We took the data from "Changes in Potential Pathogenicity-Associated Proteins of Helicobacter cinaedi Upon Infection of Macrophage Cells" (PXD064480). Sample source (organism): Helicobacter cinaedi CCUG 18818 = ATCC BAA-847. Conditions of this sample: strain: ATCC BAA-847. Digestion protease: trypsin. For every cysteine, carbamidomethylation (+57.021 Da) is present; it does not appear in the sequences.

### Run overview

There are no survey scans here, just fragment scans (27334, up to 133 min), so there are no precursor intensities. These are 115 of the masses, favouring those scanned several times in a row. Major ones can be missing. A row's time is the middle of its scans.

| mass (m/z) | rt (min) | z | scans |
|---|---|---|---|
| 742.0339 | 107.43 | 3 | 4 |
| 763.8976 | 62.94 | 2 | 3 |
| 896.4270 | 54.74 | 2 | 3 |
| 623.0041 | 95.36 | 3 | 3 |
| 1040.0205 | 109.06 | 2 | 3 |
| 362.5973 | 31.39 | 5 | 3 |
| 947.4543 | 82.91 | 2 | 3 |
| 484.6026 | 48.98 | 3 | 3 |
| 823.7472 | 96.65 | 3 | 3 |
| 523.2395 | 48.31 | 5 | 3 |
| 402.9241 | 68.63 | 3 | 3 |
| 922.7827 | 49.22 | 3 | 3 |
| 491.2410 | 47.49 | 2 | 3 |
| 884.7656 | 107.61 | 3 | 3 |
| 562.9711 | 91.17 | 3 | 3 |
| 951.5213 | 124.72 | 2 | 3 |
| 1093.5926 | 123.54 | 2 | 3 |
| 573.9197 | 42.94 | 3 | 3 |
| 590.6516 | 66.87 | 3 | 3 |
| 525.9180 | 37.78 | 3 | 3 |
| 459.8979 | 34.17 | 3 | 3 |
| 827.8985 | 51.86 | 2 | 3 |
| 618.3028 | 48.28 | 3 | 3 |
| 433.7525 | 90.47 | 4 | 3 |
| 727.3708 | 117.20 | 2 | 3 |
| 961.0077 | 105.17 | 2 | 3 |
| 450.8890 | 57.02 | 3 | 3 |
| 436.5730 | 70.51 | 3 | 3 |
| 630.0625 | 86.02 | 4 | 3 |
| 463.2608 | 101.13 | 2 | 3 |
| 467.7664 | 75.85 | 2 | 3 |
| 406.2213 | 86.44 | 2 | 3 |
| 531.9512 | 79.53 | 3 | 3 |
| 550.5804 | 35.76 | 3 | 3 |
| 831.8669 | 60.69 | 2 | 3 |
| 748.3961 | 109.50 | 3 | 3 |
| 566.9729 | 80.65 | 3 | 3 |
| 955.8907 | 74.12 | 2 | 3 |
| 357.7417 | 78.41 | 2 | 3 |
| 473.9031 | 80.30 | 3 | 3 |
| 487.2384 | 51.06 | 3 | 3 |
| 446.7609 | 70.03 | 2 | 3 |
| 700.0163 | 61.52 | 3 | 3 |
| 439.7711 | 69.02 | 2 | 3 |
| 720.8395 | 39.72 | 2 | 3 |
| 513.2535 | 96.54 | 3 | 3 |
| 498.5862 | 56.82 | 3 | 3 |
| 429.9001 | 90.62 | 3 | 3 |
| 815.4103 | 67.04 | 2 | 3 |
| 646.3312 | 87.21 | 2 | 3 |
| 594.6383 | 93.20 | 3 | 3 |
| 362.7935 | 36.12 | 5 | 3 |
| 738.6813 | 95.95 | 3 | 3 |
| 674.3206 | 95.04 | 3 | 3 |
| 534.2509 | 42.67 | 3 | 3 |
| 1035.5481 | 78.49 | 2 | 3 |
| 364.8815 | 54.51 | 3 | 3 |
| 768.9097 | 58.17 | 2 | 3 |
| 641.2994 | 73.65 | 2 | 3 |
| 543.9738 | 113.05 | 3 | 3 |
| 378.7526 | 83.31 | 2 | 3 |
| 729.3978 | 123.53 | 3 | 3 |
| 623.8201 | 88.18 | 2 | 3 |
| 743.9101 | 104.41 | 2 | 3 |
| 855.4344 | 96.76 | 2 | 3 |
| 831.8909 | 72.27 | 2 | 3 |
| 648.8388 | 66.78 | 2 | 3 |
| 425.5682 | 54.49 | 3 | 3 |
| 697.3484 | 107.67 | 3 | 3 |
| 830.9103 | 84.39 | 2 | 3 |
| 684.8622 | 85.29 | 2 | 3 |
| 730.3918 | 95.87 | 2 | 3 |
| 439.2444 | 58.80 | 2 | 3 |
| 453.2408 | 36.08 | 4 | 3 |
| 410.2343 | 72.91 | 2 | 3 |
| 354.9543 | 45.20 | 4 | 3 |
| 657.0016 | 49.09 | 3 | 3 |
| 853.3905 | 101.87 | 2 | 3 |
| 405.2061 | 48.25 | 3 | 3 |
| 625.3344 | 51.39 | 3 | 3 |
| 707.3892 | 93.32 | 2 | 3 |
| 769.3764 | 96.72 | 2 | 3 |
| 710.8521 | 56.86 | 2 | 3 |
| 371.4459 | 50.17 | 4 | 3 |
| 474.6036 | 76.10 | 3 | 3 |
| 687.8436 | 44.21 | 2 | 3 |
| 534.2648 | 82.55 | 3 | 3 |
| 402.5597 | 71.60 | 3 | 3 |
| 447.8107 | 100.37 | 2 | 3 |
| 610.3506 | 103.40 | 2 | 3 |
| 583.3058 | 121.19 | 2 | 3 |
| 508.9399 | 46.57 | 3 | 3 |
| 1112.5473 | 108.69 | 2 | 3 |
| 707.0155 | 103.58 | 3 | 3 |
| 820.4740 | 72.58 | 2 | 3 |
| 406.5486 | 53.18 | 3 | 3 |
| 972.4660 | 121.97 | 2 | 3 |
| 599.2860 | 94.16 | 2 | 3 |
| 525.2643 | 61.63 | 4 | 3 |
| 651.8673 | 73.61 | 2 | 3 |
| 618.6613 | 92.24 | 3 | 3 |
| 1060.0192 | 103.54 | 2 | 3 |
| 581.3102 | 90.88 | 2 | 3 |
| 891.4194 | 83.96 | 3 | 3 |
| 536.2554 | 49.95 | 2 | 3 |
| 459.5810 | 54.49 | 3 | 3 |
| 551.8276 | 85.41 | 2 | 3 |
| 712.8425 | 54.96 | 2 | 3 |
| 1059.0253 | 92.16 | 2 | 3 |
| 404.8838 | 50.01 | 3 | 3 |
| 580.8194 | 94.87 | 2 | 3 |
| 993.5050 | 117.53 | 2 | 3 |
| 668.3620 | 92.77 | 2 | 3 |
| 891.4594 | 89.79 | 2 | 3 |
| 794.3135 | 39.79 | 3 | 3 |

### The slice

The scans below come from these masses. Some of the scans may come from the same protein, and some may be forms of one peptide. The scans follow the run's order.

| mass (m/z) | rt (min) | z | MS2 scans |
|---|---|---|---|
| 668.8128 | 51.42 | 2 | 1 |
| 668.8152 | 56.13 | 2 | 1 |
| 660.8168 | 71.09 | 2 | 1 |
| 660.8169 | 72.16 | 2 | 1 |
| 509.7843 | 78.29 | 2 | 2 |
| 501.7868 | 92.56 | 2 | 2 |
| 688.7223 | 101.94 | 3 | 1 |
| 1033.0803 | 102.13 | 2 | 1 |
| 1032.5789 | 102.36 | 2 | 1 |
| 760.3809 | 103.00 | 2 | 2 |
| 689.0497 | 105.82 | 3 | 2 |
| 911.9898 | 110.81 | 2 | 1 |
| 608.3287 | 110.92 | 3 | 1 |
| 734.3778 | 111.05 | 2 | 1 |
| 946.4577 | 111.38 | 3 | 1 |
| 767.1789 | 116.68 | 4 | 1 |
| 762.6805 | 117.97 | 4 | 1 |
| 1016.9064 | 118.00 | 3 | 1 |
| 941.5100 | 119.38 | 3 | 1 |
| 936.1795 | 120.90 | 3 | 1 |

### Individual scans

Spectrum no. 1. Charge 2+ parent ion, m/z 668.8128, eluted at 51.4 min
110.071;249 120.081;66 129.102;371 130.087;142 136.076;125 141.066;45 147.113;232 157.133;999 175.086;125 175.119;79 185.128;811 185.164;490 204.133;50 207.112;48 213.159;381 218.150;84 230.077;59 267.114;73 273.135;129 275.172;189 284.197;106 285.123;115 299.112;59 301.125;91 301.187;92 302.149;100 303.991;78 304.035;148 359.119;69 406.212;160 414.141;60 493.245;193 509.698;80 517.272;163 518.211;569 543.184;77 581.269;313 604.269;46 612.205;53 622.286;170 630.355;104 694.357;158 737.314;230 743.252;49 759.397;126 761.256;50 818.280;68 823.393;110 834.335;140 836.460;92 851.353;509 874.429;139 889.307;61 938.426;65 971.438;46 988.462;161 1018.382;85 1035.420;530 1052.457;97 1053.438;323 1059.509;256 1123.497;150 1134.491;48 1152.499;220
What each peak is: y1 +K 147.113, y2 +A 218.150, y3 +G 275.172, y4 +M 406.212, y5 +S 493.245, y6 +E 622.286, y7 +D 737.314, y8 +N 851.353, y9 +W(+15.99) 1053.438, y10 +V 1152.499, b2 +AI 185.128, b3 +V 284.197, y1-H2O 129.102, y1-NH3 130.087, y8-NH3 834.335, y9-H2O 1035.420, y9-H2O++ 518.211, y10-H2O 1134.491, a2 157.133, internal ND 230.077, internal VW(+15.99) 302.149, internal NDE 359.119
Best hit: AIVW(+15.99)NDESMGAK (high)
Source protein: Elongation factor G (fusA, A0AAI8MNR2)
Likely interfering peptide: VLANDEISTM(+15.99)AR, charge 2, m/z 668.33; its peaks: y1 175.119, b2 213.159, y5 581.269, y6 694.357, y7 823.393, y8 938.426, y10 1123.497

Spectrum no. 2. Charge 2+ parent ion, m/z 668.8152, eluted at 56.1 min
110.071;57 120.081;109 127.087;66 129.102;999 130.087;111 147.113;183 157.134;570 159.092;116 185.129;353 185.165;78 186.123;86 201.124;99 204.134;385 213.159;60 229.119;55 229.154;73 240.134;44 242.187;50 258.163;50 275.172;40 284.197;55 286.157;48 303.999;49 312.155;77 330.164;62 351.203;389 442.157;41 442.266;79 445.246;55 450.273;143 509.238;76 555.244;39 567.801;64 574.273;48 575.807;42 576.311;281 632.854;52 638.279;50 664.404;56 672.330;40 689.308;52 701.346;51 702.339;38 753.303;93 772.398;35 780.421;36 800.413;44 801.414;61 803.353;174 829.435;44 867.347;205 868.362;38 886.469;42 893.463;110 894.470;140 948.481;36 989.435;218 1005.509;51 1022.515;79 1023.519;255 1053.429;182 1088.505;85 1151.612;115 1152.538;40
Same precursor as scan 1, but 5 min later. A modification may sit on another residue here, which would move the fragments between the two sites. Recurring here: scan 1's b2, b3, y1, y3 and y9.
What each peak is: y1 +K 147.113, y3 +GA 275.172, y5 +SM(+15.99) 509.238, y6 +E 638.279, y7 +D 753.303, y8 +N 867.347, y9 +W 1053.429, b2 +AI 185.129, b3 +V 284.197, y1-H2O 129.102, y1-NH3 130.087, y2-NH3 201.124, y7-CH4SO 689.308, y8-CH4SO 803.353, y9-CH4SO 989.435, y10-CH4SO 1088.505, a2 157.134, imm(W) 159.092
Best hit: AIVWNDESM(+15.99)GAK (high)
Source protein: Elongation factor G (fusA, A0AAI8MNR2)
Likely interfering peptide: ALKENDTIVFGK, charge 2, m/z 667.87; its peaks: y2 204.134, y3 351.203, b4 442.266, y4 450.273, y6 664.404, y9 1022.515

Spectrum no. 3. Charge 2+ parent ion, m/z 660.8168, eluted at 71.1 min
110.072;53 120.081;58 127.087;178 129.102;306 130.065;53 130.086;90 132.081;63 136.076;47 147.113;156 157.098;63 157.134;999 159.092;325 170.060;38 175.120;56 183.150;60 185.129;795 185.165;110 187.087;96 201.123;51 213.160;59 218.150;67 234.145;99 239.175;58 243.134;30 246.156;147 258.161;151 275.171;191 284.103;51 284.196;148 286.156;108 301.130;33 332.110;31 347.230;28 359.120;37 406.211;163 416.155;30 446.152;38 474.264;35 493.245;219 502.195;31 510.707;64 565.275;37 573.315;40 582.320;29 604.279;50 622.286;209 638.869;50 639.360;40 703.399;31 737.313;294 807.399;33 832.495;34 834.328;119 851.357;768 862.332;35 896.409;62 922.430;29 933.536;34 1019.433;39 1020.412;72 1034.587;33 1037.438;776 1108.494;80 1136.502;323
Relative to scan 1, the neutral mass is about 15.99 Da lighter. Shared peaks include scan 1's y1, y2, y3, y4, y5, y6, y7 and y8. Moved by the same mass: scan 1's y9 to 1037.438, y10 to 1136.502.
What each peak is: y1 +K 147.113, y2 +A 218.150, y3 +G 275.171, y4 +M 406.211, y5 +S 493.245, y6 +E 622.286, y7 +D 737.313, y8 +N 851.357, y9 +W 1037.438, y10 +V 1136.502, b2 +AI 185.129, b3 +V 284.196, y1-H2O 129.102, y1-NH3 130.086, y2-NH3 201.123, y6-H2O 604.279, y8-NH3 834.328, y9-H2O 1019.433, y9-NH3 1020.412, y9-NH3++ 510.707, a2 157.134, internal IV-CO 185.165, internal IV 213.160, internal VW-CO 258.161, internal VW 286.156, internal WN 301.130, internal DES 332.110, internal NDE 359.120, internal WND 416.155, internal NDES 446.152, imm(W) 159.092
Best hit: AIVWNDESMGAK (high)
Source protein: Elongation factor G (fusA, A0AAI8MNR2)

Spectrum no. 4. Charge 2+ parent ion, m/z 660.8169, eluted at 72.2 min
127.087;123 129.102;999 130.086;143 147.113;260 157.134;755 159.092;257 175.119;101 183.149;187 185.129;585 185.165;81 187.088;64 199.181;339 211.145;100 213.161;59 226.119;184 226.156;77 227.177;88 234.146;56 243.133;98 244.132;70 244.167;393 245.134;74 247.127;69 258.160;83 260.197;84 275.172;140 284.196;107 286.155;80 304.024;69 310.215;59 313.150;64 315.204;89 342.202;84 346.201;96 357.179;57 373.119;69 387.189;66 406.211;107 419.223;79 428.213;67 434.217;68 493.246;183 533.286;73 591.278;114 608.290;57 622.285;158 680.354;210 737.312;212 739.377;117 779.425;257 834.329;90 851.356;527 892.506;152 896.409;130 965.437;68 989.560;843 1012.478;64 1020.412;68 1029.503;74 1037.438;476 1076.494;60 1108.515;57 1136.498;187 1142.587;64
Same precursor as scan 3. Recurring here: scan 3's y3, y4, y5, y6, y7, y8, y9 and y10.
What each peak is: y1 +K 147.113, y3 +GA 275.172, y4 +M 406.211, y5 +S 493.246, y6 +E 622.285, y7 +D 737.312, y8 +N 851.356, y9 +W 1037.438, y10 +V 1136.498, b2 +AI 185.129, b3 +V 284.196, y1-H2O 129.102, y1-NH3 130.086, y8-NH3 834.329, y9-NH3 1020.412, a2 157.134, imm(W) 159.092
Best hit: AIVWNDESMGAK (high)
Source protein: Elongation factor G (fusA, A0AAI8MNR2)

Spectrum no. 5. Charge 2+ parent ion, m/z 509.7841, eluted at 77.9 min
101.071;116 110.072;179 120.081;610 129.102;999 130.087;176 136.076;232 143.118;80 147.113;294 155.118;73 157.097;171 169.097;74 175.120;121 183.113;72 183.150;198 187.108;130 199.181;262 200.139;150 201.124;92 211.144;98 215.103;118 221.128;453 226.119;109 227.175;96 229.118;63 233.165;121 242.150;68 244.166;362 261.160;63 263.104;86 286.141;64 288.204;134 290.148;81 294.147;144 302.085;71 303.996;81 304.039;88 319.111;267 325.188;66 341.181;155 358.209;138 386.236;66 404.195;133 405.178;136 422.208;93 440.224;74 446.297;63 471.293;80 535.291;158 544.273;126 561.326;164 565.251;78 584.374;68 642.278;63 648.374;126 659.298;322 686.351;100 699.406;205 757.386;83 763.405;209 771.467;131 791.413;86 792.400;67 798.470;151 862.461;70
What each peak is: y1 +K 147.113, y2 +M(+15.99) 294.147, y3 +Q 422.208, y4 +I 535.291, y5 +L 648.374, y6 +D 763.405, y7 +V 862.461, b2 +GV 157.097, y1-NH3 130.087, y3-CH4SO 358.209, y3-H2O 404.195, y3-NH3 405.178, y4-CH4SO 471.293, y5-CH4SO 584.374, y6-CH4SO 699.406, y7-CH4SO 798.470, a2 129.102, imm(Q) 101.071
Best hit: GVVDLIQM(+15.99)K (high)
Source protein: Elongation factor G (fusA, A0AAI8MNR2)

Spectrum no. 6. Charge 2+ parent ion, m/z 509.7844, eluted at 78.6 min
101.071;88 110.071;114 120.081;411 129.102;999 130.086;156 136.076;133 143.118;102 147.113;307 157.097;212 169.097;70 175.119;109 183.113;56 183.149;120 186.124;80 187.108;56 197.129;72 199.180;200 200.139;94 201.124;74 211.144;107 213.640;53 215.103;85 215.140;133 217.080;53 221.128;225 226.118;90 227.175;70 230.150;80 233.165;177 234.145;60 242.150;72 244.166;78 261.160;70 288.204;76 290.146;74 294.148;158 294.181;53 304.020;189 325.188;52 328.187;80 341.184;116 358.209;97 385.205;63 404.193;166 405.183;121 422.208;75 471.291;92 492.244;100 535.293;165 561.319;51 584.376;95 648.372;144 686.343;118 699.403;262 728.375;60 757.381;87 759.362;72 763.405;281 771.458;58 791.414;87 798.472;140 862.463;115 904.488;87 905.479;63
The same precursor as scan 5. The peaks in common include that scan's b2, y1, y2, y3, y4, y5, y6 and y7.
What each peak is: y1 +K 147.113, y2 +M(+15.99) 294.148, y3 +Q 422.208, y4 +I 535.293, y5 +L 648.372, y6 +D 763.405, y7 +V 862.463, b2 +GV 157.097, y1-NH3 130.086, y2-CH4SO 230.150, y3-CH4SO 358.209, y3-NH3 405.183, y4-CH4SO 471.291, y5-CH4SO 584.376, y6-CH4SO 699.403, y7-CH4SO 798.472, a2 129.102, internal VDL 328.187, imm(Q) 101.071
Best hit: GVVDLIQM(+15.99)K (high)
Source protein: Elongation factor G (fusA, A0AAI8MNR2)

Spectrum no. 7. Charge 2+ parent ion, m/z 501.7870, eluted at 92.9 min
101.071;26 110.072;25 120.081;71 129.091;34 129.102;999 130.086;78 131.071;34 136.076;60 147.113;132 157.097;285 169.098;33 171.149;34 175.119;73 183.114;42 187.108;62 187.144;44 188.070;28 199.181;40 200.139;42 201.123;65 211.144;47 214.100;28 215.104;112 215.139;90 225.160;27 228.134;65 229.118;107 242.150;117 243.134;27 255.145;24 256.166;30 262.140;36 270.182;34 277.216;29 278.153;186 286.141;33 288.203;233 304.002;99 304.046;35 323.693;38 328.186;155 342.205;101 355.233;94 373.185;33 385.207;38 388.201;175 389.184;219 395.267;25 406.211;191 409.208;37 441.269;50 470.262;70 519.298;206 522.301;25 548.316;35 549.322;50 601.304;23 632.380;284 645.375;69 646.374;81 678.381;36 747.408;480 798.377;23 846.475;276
Compared with scan 5, this peptide measures about 15.99 Da lighter. Recurring here: scan 5's b2 and y1. Shifted by that mass: that scan's y2 to 278.153, y3 to 406.211, y4 to 519.298, y5 to 632.380, y6 to 747.408.
What each peak is: y1 +K 147.113, y2 +M 278.153, y3 +Q 406.211, y4 +I 519.298, y5 +L 632.380, y6 +D 747.408, y7 +V 846.475, b2 +GV 157.097, b3 +V 256.166, y1-NH3 130.086, y3-H2O 388.201, y3-NH3 389.184, a2 129.102, internal VD-CO 187.108, internal DL-CO 201.123, internal VD 215.104, internal DL 229.118, internal IQ 242.150, internal VDL 328.186, internal DLI 342.205, internal LIQ 355.233, internal VDLI 441.269, internal DLIQ 470.262, imm(Q) 101.071
Best hit: GVVDLIQMK (high)
Source protein: Elongation factor G (fusA, A0AAI8MNR2)

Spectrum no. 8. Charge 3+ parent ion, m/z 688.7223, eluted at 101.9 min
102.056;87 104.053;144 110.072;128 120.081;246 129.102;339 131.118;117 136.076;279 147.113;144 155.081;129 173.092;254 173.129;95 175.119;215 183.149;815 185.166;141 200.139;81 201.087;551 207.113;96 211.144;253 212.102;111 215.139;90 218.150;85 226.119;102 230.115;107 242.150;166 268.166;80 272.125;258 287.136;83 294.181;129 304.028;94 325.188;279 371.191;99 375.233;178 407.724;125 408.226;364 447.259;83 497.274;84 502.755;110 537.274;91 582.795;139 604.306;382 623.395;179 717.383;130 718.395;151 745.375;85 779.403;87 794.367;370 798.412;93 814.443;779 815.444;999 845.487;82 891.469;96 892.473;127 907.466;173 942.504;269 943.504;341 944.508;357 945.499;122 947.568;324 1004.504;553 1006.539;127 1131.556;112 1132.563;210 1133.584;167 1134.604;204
What each peak is: y1 +K 147.113, y2 +F 294.181, y3 +N 408.226, y4 +E 537.274, y7 +GAE 794.367, y9 +PI 1004.504, y9++ 502.755, b6 623.395, b9 +PIN 947.568, y1-H2O 129.102, imm(E) 102.056, imm(F) 120.081
Best hit: LKANPVPINIPIGAEENFK (high)
Source protein: Elongation factor G (fusA, A0AAI8MNR2)
Likely interfering peptide: AEAYGPITQGMGAPINDLSR, charge 3, m/z 687.68; its peaks: y1 175.119, b2 201.087, b3 272.125, y3 375.233, y5 604.306, y7 814.443, y9 942.504

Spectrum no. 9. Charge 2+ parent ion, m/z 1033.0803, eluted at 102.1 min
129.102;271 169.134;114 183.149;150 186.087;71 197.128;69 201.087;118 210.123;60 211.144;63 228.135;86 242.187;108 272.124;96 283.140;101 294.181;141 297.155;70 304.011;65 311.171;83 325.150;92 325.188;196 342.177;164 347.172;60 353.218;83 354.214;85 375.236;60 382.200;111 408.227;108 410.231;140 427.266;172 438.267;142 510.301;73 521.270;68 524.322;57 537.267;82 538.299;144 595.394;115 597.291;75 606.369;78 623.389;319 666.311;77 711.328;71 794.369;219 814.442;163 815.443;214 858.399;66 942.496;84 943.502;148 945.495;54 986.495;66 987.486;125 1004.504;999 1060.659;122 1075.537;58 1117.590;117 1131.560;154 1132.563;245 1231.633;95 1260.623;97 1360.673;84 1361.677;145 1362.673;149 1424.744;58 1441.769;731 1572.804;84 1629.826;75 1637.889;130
What each peak is: y2 +FK 294.181, y3 +N 408.227, y4 +E 537.267, y5 +E 666.311, y7 +GA 794.369, y9 +PI 1004.504, y10 +I 1117.590, y11 +N 1231.633, y13 +PI 1441.769, y15 +PV 1637.889, b2 +LK 242.187, b4 +AN 427.266, b5 +P 524.322, b6 +V 623.389, b10 1060.659, y1-H2O 129.102, y9-H2O 986.495, y9-NH3 987.486, y13-NH3 1424.744, a6 595.394, internal PV-CO 169.134, internal PI-CO 183.149, internal AN 186.087, internal PV 197.128, internal AE 201.087, internal PI 211.144, internal IN 228.135, internal ANP 283.140, internal NPV 311.171, internal PIN 325.188, internal PIGAEE 597.291
Best hit: LKANPVPINIPIGAEENFK at M+1 (high)
Source protein: Elongation factor G (fusA, A0AAI8MNR2)

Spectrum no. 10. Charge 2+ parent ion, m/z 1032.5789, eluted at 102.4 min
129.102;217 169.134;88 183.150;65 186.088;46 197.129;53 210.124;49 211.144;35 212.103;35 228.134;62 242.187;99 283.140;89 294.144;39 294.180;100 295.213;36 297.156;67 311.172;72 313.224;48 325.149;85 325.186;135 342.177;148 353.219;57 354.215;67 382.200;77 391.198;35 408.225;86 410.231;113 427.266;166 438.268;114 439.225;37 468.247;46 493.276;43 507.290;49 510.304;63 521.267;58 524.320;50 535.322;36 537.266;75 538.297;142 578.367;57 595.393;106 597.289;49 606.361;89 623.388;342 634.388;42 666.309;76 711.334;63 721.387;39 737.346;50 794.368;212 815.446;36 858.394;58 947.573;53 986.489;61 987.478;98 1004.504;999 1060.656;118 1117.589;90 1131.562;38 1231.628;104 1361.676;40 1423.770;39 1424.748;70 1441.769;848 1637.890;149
The same neutral mass as scan 8, in a different charge state and at about the same time. The peaks in common include that scan's b6, b9, y2, y3, y4, y7 and y9.
What each peak is: y2 +FK 294.180, y3 +N 408.225, y4 +E 537.266, y5 +E 666.309, y6 +A 737.346, y7 +G 794.368, y9 +PI 1004.504, y10 +I 1117.589, y11 +N 1231.628, y13 +PI 1441.769, y13++ 721.387, y15 +PV 1637.890, b2 +LK 242.187, b3 +A 313.224, b4 +N 427.266, b5 +P 524.320, b6 +V 623.388, b9 +PIN 947.573, b10 +I 1060.656, y1-H2O 129.102, y3-NH3 391.198, y9-H2O 986.489, y9-NH3 987.478, y13-H2O 1423.770, y13-NH3 1424.748, b3-H2O 295.213, b5-NH3 507.290, b6-NH3 606.361, a6 595.393, internal PV-CO 169.134, internal PI-CO 183.150, internal AN 186.088, internal PV 197.129, internal PI 211.144, internal NP 212.103, internal IN 228.134, internal ANP 283.140, internal NPV 311.172, internal PIN 325.186, internal PINI 438.268, internal PIGAE 468.247, internal PINIP 535.322, internal PIGAEE 597.289, internal PVPINI 634.388
Best hit: LKANPVPINIPIGAEENFK (high)
Source protein: Elongation factor G (fusA, A0AAI8MNR2)

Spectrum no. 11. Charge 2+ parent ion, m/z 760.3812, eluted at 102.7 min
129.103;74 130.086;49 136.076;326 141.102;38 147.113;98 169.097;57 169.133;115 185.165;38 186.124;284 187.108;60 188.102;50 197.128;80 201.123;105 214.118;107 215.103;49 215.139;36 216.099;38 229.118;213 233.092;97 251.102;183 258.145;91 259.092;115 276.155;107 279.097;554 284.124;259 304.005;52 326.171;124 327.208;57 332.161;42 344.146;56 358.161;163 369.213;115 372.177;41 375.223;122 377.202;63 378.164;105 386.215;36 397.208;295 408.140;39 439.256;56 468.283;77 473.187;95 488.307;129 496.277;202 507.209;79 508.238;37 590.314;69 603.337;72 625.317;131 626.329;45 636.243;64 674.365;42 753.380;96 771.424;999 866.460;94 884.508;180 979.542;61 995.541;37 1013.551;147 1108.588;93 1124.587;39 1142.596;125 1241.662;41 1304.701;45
What each peak is: y1 +K 147.113, y2 +E 276.155, y3 +V 375.223, y4 +L 488.307, y5 +D 603.337, y6 +A 674.365, y7 +P 771.424, y7++ 386.215, y8 +I 884.508, y9 +E 1013.551, y10 +E 1142.596, y11 +V 1241.662, b2 +YD 279.097, b3 +V 378.164, b4 +E 507.209, y1-H2O 129.103, y1-NH3 130.086, y2-H2O 258.145, y9-H2O 995.541, y10-H2O 1124.587, a2 251.102, internal PA-CO 141.102, internal PA 169.097, internal DV-CO 187.108, internal VE-CO 201.123, internal DV 215.103, internal VE 229.118, internal EE 259.092, internal PAD 284.124, internal DVE 344.146, internal VEE 358.161, internal EEI 372.177, internal IPAD 397.208, internal DVEE 473.187, internal PADLV 496.277, internal PADLVE 625.317, imm(Y) 136.076
Best hit: YDVEEIPADLVEK (high)
Source protein: Elongation factor G (fusA, A0AAI8MNR2)
Likely interfering peptide: NTPVEILYSQVEK, charge 2, m/z 760.40; its peaks: b2 216.099, y5 590.314, y6 753.380, y7 866.460, y8 979.542, y9 1108.588, y11 1304.701

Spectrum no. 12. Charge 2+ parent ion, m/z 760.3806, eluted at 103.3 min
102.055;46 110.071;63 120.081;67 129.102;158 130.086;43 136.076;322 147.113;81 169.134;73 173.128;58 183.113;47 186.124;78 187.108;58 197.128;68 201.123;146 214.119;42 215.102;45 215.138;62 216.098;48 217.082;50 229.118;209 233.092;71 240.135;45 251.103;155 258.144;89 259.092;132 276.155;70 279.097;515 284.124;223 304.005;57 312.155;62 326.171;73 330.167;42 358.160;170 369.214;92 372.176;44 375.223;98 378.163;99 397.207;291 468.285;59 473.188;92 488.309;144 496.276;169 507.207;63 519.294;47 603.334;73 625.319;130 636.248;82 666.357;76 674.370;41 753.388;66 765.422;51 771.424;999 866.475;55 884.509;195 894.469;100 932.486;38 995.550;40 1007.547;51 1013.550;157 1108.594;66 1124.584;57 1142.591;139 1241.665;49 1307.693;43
Same precursor as scan 11. The peaks in common include that scan's y4, y5, y6, y7, y8, y9, y10 and y11.
What each peak is: y1 +K 147.113, y2 +E 276.155, y3 +V 375.223, y4 +L 488.309, y5 +D 603.334, y6 +A 674.370, y7 +P 771.424, y8 +I 884.509, y9 +E 1013.550, y10 +E 1142.591, y11 +V 1241.665, b2 +YD 279.097, b3 +V 378.163, b4 +E 507.207, b5 +E 636.248, y1-H2O 129.102, y1-NH3 130.086, y2-H2O 258.144, y9-H2O 995.550, y10-H2O 1124.584, a2 251.103, internal DV-CO 187.108, internal VE-CO 201.123, internal DV 215.102, internal VE 229.118, internal EE 259.092, internal PAD 284.124, internal VEE 358.160, internal EEI 372.176, internal IPAD 397.207, internal DVEE 473.188, internal PADLV 496.276, internal PADLVE 625.319, imm(E) 102.055, imm(Y) 136.076
Best hit: YDVEEIPADLVEK (high)
Source protein: Elongation factor G (fusA, A0AAI8MNR2)

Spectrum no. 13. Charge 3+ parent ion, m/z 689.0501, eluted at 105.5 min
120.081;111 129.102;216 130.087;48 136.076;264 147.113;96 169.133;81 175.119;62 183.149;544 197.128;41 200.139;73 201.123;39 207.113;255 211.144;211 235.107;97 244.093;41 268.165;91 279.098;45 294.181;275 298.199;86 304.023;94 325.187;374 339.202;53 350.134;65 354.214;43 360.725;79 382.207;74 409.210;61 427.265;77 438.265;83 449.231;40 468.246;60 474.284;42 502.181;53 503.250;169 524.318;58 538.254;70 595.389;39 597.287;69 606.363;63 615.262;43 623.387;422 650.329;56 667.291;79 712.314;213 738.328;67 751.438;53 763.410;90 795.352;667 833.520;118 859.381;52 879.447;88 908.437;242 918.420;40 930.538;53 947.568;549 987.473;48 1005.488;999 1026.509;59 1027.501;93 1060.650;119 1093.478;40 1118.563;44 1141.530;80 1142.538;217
Relative to scan 8, this peptide measures about 0.98 Da heavier. The peaks in common include that scan's b6, b9, y1 and y2. Shifted by that mass, divided by the ion's charge: that scan's y3 to 409.210, y4 to 538.254, y7 to 795.352, y9 to 1005.488, y9++ to 503.250.
What each peak is: y1 +K 147.113, y2 +F 294.181, y3 +N(+0.98) 409.210, y4 +E 538.254, y5 +E 667.291, y6 +A 738.328, y7 +G 795.352, y8 +I 908.437, y9 +P 1005.488, y9++ 503.250, y10 +I 1118.563, b4 427.265, b5 +P 524.318, b6 +V 623.387, b7++ +P 360.725, b8 +I 833.520, b9 +N 947.568, b9++ 474.284, b10 +I 1060.650, y1-H2O 129.102, y1-NH3 130.087, y9-H2O 987.473, b6-NH3 606.363, b9-NH3 930.538, a6 595.389, internal PV-CO 169.133, internal PI-CO 183.149, internal PV 197.128, internal KA 200.139, internal PI 211.144, internal PIG 268.165, internal PIN 325.187, internal PIGA 339.202, internal ANPV 382.207, internal PIGAE 468.246, internal PIGAEE 597.287, imm(F) 120.081
Best hit: LKANPVPINIPIGAEEN(+0.98)FK (high)
Source protein: Elongation factor G (fusA, A0AAI8MNR2)

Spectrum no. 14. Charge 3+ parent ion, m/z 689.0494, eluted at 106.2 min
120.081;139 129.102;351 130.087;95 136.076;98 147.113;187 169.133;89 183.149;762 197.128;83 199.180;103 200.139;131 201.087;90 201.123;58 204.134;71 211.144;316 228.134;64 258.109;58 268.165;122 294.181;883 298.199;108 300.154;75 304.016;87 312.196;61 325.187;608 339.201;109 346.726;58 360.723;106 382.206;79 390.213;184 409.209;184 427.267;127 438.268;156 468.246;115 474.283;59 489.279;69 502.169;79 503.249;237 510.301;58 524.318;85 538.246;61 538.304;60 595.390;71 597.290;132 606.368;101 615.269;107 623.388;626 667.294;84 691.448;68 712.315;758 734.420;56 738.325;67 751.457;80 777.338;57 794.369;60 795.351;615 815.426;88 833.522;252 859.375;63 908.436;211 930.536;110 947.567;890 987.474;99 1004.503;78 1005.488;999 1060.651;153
Same precursor as scan 13. The peaks in common include scan 13's y3, y4, y5, y6, y7, y8, y9 and y9++.
What each peak is: y1 +K 147.113, y2 +F 294.181, y3 +N(+0.98) 409.209, y4 +E 538.246, y5 +E 667.294, y6 +A 738.325, y7 +G 795.351, y8 +I 908.436, y9 +P 1005.488, y9++ 503.249, b4 427.267, b5 +P 524.318, b6 +V 623.388, b6++ 312.196, b7++ +P 360.723, b8 +I 833.522, b9 +N 947.567, b9++ 474.283, b10 +I 1060.651, y1-H2O 129.102, y1-NH3 130.087, y7-H2O 777.338, y9-H2O 987.474, b9-NH3 930.536, a6 595.390, internal PV-CO 169.133, internal PI-CO 183.149, internal PV 197.128, internal KA 200.139, internal AE 201.087, internal PI 211.144, internal IN 228.134, internal GAE 258.109, internal PIG 268.165, internal PIN 325.187, internal PIGA 339.201, internal ANPV 382.206, internal PINI 438.268, internal PIGAE 468.246, internal PIGAEE 597.290, imm(F) 120.081
Best hit: LKANPVPINIPIGAEEN(+0.98)FK (high)
Source protein: Elongation factor G (fusA, A0AAI8MNR2)

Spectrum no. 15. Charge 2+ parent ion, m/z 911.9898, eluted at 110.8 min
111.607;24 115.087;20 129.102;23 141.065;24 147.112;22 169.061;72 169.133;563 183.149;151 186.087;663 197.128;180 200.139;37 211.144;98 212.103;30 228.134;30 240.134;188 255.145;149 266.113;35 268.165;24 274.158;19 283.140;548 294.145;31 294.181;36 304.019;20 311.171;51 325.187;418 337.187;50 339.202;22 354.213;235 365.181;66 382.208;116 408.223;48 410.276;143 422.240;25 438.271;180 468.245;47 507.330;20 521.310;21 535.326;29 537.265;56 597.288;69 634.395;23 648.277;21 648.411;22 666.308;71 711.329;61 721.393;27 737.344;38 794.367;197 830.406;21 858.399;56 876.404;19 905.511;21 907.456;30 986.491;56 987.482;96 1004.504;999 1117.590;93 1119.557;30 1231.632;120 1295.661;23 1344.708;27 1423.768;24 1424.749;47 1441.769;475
Relative to scan 10, the neutral mass is about 241.18 Da lighter. Shared peaks include that scan's y5, y6, y7, y9, y10, y11, y13 and y13++. Shifted by that mass: that scan's b4 to 186.087 (b2 here), b5 to 283.140 (b3 here), b6 to 382.208 (b4 here).
What each peak is: y1 +K 147.112, y2 +F 294.181, y3 +N 408.223, y4 +E 537.265, y5 +E 666.308, y6 +A 737.344, y7 +G 794.367, y8 +I 907.456, y9 +P 1004.504, y10 +I 1117.590, y11 +N 1231.632, y12 +I 1344.708, y13 +P 1441.769, y13++ 721.393, b2 +AN 186.087, b3 +P 283.140, b4 +V 382.208, y1-H2O 129.102, y9-H2O 986.491, y9-NH3 987.482, y13-H2O 1423.768, y13-NH3 1424.749, b2-NH3 169.061, b3-NH3 266.113, b4-NH3 365.181, a3 255.145, a4 354.213, internal PV-CO 169.133, internal PI-CO 183.149, internal PV 197.128, internal IN-CO 200.139, internal PI 211.144, internal NP 212.103, internal IN 228.134, internal PIG 268.165, internal NPV 311.171, internal PIN 325.187, internal PIGA 339.202, internal PINI 438.271, internal PIGAE 468.245, internal PVPIN 521.310, internal PINIP 535.326, internal PIGAEE 597.288, internal PVPINI 634.395, internal PINIPI 648.411
Best hit: ANPVPINIPIGAEENFK (high)
Source protein: Elongation factor G (fusA, A0AAI8MNR2)

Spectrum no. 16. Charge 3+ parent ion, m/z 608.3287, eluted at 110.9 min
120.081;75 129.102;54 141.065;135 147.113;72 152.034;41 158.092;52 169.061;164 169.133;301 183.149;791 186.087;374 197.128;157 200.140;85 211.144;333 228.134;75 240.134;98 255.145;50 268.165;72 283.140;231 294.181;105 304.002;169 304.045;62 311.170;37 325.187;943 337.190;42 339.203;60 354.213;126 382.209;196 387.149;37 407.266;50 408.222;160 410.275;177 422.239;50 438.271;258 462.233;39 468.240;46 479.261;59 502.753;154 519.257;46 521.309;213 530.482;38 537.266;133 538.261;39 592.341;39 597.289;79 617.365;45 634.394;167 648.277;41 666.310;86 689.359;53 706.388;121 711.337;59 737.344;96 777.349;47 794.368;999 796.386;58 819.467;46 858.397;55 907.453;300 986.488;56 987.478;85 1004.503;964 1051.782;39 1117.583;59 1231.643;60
The same neutral mass as scan 15, in a different charge state and at about the same time. The peaks in common include scan 15's y4, y5, y6, y7, y8, y9, y10 and y11.
What each peak is: y1 +K 147.113, y2 +F 294.181, y3 +N 408.222, y4 +E 537.266, y5 +E 666.310, y6 +A 737.344, y7 +G 794.368, y8 +I 907.453, y9 +P 1004.503, y9++ 502.753, y10 +I 1117.583, y11 +N 1231.643, b2 +AN 186.087, b3 +P 283.140, b4 +V 382.209, b5 +P 479.261, b6 +I 592.341, b7 +N 706.388, b8 +I 819.467, y1-H2O 129.102, y4-H2O 519.257, y7-NH3 777.349, y9-H2O 986.488, y9-NH3 987.478, b2-NH3 169.061, b5-NH3 462.233, b7-NH3 689.359, a2 158.092, a3 255.145, a4 354.213, internal PV-CO 169.133, internal PI-CO 183.149, internal PV 197.128, internal IN-CO 200.140, internal PI 211.144, internal IN 228.134, internal PIG 268.165, internal NPV 311.170, internal PIN 325.187, internal PIGA 339.203, internal GAEE 387.149, internal PVPI 407.266, internal PINI 438.271, internal PVPIN 521.309, internal PIGAEE 597.289, internal PVPINI 634.394, imm(F) 120.081
Best hit: ANPVPINIPIGAEENFK (high)
Source protein: Elongation factor G (fusA, A0AAI8MNR2)

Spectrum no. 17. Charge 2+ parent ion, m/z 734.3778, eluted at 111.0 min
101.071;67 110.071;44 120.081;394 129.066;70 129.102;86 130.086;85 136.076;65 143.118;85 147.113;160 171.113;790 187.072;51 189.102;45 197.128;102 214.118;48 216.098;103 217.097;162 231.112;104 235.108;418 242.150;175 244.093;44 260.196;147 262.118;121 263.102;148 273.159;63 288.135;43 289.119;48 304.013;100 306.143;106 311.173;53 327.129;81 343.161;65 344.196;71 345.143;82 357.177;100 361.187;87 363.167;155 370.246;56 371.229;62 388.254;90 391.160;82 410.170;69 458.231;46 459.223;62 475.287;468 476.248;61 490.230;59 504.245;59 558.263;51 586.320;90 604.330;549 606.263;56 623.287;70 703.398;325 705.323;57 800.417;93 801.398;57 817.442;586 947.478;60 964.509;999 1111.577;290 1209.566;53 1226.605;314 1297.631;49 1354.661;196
What each peak is: y1 +K 147.113, y2 +I 260.196, y3 +Q 388.254, y4 +S 475.287, y5 +E 604.330, y6 +V 703.398, y7 +N 817.442, y8 +F 964.509, y9 +F 1111.577, y10 +N(+0.98) 1226.605, y11 +A 1297.631, y12 +G 1354.661, b2 +IG 171.113, b3 +A 242.150, b4 +N(+0.98) 357.177, b5 +F 504.245, y1-H2O 129.102, y1-NH3 130.086, y3-H2O 370.246, y3-NH3 371.229, y5-H2O 586.320, y7-NH3 800.417, y8-NH3 947.478, a2 143.118, a5 476.248, internal GA 129.066, internal AN(+0.98) 187.072, internal NV 214.118, internal SQ 216.098, internal N(+0.98)F-CO 235.108, internal GAN(+0.98) 244.093, internal FN 262.118, internal N(+0.98)F 263.102, internal ESQ-H2O 327.129, internal NVE 343.161, internal ESQ 345.143, internal FNV 361.187, internal GAN(+0.98)F 391.160, internal N(+0.98)FF 410.170, internal FNVE 490.230, imm(Q) 101.071, imm(F) 120.081
Best hit: IGAN(+0.98)FFNVESQIK (high)
Source protein: Elongation factor G (fusA, A0AAI8MNR2)

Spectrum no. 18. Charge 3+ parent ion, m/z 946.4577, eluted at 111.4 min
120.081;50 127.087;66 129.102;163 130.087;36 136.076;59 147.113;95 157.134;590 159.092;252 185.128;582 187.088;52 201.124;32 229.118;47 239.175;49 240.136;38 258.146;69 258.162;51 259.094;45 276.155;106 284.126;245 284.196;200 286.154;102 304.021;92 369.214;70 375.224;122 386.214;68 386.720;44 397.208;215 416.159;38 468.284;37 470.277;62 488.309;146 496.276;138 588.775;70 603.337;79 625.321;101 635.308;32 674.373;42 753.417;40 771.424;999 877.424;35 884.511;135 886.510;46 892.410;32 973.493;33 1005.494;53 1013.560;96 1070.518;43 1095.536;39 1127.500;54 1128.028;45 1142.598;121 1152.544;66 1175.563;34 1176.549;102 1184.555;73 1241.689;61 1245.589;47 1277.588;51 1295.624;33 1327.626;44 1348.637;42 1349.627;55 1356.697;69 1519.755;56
Compared with scan 2, this peptide measures about 1500.74 Da heavier. Shared peaks include that scan's b2, b3 and y1.
What each peak is: y1 +K 147.113, y2 +E 276.155, y3 +V 375.224, y4 +L 488.309, y5 +D 603.337, y6 +A 674.373, y7 +P 771.424, y7++ 386.214, y8 +I 884.511, y9 +E 1013.560, y10 +E 1142.598, y12 +DV 1356.697, y13 +Y 1519.755, y18++ 1005.494, y21++ +NDE 1184.555, y22++ +W 1277.588, b2 +AI 185.128, b3 +V 284.196, b4 +W 470.277, y1-H2O 129.102, y1-NH3 130.087, y2-H2O 258.146, y7-H2O 753.417, y18-CH4SO++ 973.493, y21-CH4SO++ 1152.544, y22-CH4SO++ 1245.589, a2 157.134, internal VE-CO 201.124, internal VE 229.118, internal VW-CO 258.162, internal EE 259.094, internal PAD 284.126, internal VW 286.154, internal IPAD 397.208, internal WND 416.159, internal PADLV 496.276, internal PADLVE 625.321, imm(Y) 136.076, imm(W) 159.092
Best hit: AIVWNDESM(+15.99)GAKYDVEEIPADLVEK (high)
Source protein: Elongation factor G (fusA, A0AAI8MNR2)

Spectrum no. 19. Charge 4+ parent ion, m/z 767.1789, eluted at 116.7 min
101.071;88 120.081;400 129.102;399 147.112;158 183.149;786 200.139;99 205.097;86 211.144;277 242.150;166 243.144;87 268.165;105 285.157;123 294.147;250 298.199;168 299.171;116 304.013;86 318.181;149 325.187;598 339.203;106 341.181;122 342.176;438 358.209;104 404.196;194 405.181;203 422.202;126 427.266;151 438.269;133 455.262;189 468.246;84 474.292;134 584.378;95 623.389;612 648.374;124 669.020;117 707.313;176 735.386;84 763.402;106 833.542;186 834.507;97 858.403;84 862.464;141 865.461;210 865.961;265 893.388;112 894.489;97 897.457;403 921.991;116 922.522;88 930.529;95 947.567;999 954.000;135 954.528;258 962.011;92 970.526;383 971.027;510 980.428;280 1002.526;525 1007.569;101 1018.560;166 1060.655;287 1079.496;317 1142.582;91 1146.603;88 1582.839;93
What each peak is: y1 +K 147.112, y2 +M(+15.99) 294.147, y3 +Q 422.202, y5 +LI 648.374, y6 +D 763.402, y7 +V 862.464, y9 +GV 1018.560, y16++ 897.457, y17++ +I 954.000, y18++ +P 1002.526, b4 427.266, b6 +PV 623.389, b9 +PIN 947.567, b9++ 474.292, b10 +I 1060.655, y1-H2O 129.102, y3-CH4SO 358.209, y3-H2O 404.196, y3-NH3 405.181, y5-CH4SO 584.378, y16-CH4SO++ 865.461, y18-CH4SO++ 970.526, internal IGA 242.150, internal PIG 268.165, internal PIN 325.187, internal PIGA 339.203, internal PINI 438.269, internal PIGAE 468.246, imm(Q) 101.071, imm(F) 120.081, y16-CH4SO++ M+1 865.961, y18-CH4SO++ M+1 971.027
Best hit: LKANPVPINIPIGAEENFKGVVDLIQM(+15.99)K at M+2 (fairly high)
Source protein: Elongation factor G (fusA, A0AAI8MNR2)

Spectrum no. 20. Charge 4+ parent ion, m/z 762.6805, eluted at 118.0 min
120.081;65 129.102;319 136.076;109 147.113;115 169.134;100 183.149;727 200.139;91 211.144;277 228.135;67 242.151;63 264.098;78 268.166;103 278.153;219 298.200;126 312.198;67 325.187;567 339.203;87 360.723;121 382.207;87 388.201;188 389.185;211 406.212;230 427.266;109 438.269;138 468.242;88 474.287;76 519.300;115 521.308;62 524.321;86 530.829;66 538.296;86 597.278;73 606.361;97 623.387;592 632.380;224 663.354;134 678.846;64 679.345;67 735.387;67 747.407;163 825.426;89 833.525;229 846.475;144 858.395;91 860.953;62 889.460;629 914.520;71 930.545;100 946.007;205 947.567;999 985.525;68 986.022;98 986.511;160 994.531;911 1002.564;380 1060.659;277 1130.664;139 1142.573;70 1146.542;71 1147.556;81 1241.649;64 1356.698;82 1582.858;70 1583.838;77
Relative to scan 8, the neutral mass is about 983.55 Da heavier. Shared peaks include that scan's b6, b9 and y1. Moved by the same mass, divided by the ion's charge: scan 8's y9++ to 994.531 (y18++ here).
What each peak is: y1 +K 147.113, y2 +M 278.153, y3 +Q 406.212, y4 +I 519.300, y5 +L 632.380, y6 +D 747.407, y7 +V 846.475, y9 +GV 1002.564, y10 +K 1130.664, y14++ 825.426, y15++ +A 860.953, y16++ +G 889.460, y17++ +I 946.007, y18++ +P 994.531, y18+++ 663.354, b4 427.266, b5 +P 524.321, b6 +V 623.387, b6++ 312.198, b7++ +P 360.723, b8 +I 833.525, b9 +N 947.567, b9++ 474.287, b10 +I 1060.659, b10++ 530.829, y1-H2O 129.102, y3-H2O 388.201, y3-NH3 389.185, y18-NH3++ 986.022, b6-NH3 606.361, b9-NH3 930.545, internal PI-CO 183.149, internal KA 200.139, internal PI 211.144, internal IN 228.135, internal IQ 242.151, internal PIG 268.166, internal PIN 325.187, internal PIGA 339.203, internal ANPV 382.207, internal PINI 438.269, internal PIGAE 468.242, internal PVPIN 521.308, imm(F) 120.081
Best hit: LKANPVPINIPIGAEENFKGVVDLIQMK (high)
Source protein: Elongation factor G (fusA, A0AAI8MNR2)

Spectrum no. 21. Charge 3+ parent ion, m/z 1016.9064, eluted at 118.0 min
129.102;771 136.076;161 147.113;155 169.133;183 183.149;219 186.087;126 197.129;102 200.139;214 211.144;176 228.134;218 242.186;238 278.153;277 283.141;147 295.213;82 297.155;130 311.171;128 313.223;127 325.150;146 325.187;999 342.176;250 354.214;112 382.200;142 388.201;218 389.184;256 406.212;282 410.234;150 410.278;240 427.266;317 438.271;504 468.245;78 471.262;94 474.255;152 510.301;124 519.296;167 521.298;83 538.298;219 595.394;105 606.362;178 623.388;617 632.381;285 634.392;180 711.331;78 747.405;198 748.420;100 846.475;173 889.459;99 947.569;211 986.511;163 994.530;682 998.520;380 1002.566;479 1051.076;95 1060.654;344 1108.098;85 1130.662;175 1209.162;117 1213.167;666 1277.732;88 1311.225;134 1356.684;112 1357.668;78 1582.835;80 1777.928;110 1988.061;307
What each peak is: y1 +K 147.113, y2 +M 278.153, y3 +Q 406.212, y4 +I 519.296, y5 +L 632.381, y6 +D 747.405, y7 +V 846.475, y9 +GV 1002.566, y10 +K 1130.662, y11 +F 1277.732, y16 1777.928, y16++ 889.459, y18 +PI 1988.061, y18++ 994.530, y19++ +I 1051.076, y20++ +N 1108.098, y22++ +PI 1213.167, y24++ +PV 1311.225, b2 +LK 242.186, b3 +A 313.223, b4 +N 427.266, b6 +PV 623.388, b9 +PIN 947.569, b10 +I 1060.654, y1-H2O 129.102, y3-H2O 388.201, y3-NH3 389.184, b3-H2O 295.213, b6-NH3 606.362, a6 595.394, internal PV-CO 169.133, internal PI-CO 183.149, internal AN 186.087, internal PV 197.129, internal KA 200.139, internal PI 211.144, internal IN 228.134, internal ANP 283.141, internal NPV 311.171, internal PIN 325.187, internal PINI 438.271, internal PIGAE 468.245, internal PVPINI 634.392
Best hit: LKANPVPINIPIGAEENFKGVVDLIQMK at M+1 (high)
Source protein: Elongation factor G (fusA, A0AAI8MNR2)

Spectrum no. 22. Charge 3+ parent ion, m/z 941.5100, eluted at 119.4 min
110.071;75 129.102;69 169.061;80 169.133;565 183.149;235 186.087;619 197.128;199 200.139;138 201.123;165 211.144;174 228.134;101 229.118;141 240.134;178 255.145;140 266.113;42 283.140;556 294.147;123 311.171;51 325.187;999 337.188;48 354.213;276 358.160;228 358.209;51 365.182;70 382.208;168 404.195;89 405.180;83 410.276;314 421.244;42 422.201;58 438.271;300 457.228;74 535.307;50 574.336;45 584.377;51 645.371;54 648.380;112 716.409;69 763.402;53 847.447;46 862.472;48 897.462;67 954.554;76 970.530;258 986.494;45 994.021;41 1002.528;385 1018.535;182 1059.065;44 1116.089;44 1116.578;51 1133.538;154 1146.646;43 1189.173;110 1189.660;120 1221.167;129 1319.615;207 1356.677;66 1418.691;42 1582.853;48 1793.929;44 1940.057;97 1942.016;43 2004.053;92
Relative to scan 6, this peptide measures about 1803.95 Da heavier. Recurring here: that scan's y2, y3, y5, y6 and y7.
What each peak is: y2 +M(+15.99)K 294.147, y3 +Q 422.201, y5 +LI 648.380, y6 +D 763.402, y7 +V 862.472, y10 +KGV 1146.646, y16 1793.929, y16++ 897.462, y18 +PI 2004.053, y18++ 1002.528, y19++ +I 1059.065, y20++ +N 1116.089, y22++ +PI 1221.167, b2 +AN 186.087, b3 +P 283.140, b4 +V 382.208, y1-H2O 129.102, y3-CH4SO 358.209, y3-H2O 404.195, y3-NH3 405.180, y5-CH4SO 584.377, y18-CH4SO 1940.057, y18-CH4SO++ 970.530, y18-NH3++ 994.021, b2-NH3 169.061, b3-NH3 266.113, b4-NH3 365.182, b6-H2O 574.336, a3 255.145, a4 354.213, internal NPV 311.171, internal PIN 325.187, internal PINI 438.271
Best hit: ANPVPINIPIGAEENFKGVVDLIQM(+15.99)K (high)
Source protein: Elongation factor G (fusA, A0AAI8MNR2)

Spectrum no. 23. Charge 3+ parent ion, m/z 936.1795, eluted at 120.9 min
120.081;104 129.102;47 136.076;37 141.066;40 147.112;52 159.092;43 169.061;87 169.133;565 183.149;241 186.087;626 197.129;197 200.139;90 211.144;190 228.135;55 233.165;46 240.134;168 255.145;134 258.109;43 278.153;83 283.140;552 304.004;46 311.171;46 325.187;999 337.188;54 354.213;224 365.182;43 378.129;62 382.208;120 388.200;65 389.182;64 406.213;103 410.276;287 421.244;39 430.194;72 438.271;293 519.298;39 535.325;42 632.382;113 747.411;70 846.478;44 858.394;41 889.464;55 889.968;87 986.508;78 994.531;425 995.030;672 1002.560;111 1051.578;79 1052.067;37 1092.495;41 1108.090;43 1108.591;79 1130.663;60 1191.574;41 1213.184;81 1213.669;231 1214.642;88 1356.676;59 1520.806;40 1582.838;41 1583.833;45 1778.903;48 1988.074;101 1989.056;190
Against scan 22, the neutral mass is about 15.99 Da lighter. Recurring here: that scan's b2, b3 and b4. Moved by the same mass: that scan's y2 to 278.153, y3 to 406.213, y5 to 632.382, y6 to 747.411, y7 to 846.478.
What each peak is: y1 +K 147.112, y2 +M 278.153, y3 +Q 406.213, y4 +I 519.298, y5 +L 632.382, y6 +D 747.411, y7 +V 846.478, y9 +GV 1002.560, y10 +K 1130.663, y13 +ENF 1520.806, y16++ +GAE 889.464, y18 +PI 1988.074, y18++ 994.531, y20++ +NI 1108.090, b2 +AN 186.087, b3 +P 283.140, b4 +V 382.208, y1-H2O 129.102, y3-H2O 388.200, y3-NH3 389.182, b2-NH3 169.061, b4-NH3 365.182, a3 255.145, a4 354.213, internal GAE 258.109, internal NPV 311.171, internal PIN 325.187, internal PINI 438.271, internal PINIP 535.325, imm(F) 120.081, y16++ M+1 889.968, y18++ M+1 995.030, y20++ M+1 1108.591
Best hit: ANPVPINIPIGAEENFKGVVDLIQMK (high)
Source protein: Elongation factor G (fusA, A0AAI8MNR2)

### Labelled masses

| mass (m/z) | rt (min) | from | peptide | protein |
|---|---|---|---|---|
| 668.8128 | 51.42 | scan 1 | AIVW(+15.99)NDESMGAK | fusA |
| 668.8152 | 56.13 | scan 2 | AIVWNDESM(+15.99)GAK | fusA |
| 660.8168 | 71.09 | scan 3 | AIVWNDESMGAK | fusA |
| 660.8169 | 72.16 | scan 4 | AIVWNDESMGAK | fusA |
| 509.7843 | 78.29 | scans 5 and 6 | GVVDLIQM(+15.99)K | fusA |
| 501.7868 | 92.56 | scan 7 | GVVDLIQMK | fusA |
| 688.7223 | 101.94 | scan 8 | LKANPVPINIPIGAEENFK | fusA |
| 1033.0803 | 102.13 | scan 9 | LKANPVPINIPIGAEENFK at M+1 | fusA |
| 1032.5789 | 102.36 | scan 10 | LKANPVPINIPIGAEENFK | fusA |
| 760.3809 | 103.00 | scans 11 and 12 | YDVEEIPADLVEK | fusA |
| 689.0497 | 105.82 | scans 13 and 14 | LKANPVPINIPIGAEEN(+0.98)FK | fusA |
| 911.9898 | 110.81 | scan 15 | ANPVPINIPIGAEENFK | fusA |
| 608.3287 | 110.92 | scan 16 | ANPVPINIPIGAEENFK | fusA |
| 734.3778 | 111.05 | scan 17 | IGAN(+0.98)FFNVESQIK | fusA |
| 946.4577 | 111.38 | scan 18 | AIVWNDESM(+15.99)GAKYDVEEIPADLVEK | fusA |
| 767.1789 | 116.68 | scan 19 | LKANPVPINIPIGAEENFKGVVDLIQM(+15.99)K at M+2 | fusA |
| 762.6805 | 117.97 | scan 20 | LKANPVPINIPIGAEENFKGVVDLIQMK | fusA |
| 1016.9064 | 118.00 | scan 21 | LKANPVPINIPIGAEENFKGVVDLIQMK at M+1 | fusA |
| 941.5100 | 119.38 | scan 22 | ANPVPINIPIGAEENFKGVVDLIQM(+15.99)K | fusA |
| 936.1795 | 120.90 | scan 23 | ANPVPINIPIGAEENFKGVVDLIQMK | fusA |

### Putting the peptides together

- Scans 1, 2, 3, 4, 5, 6, 7, 8, 9, 10, 11, 12, 13, 14, 15, 16, 17, 18, 19, 20, 21, 22 and 23: 9 peptides of Elongation factor G (fusA, A0AAI8MNR2). These scans cover residues 140-152 and 155-207 of its 692 residues.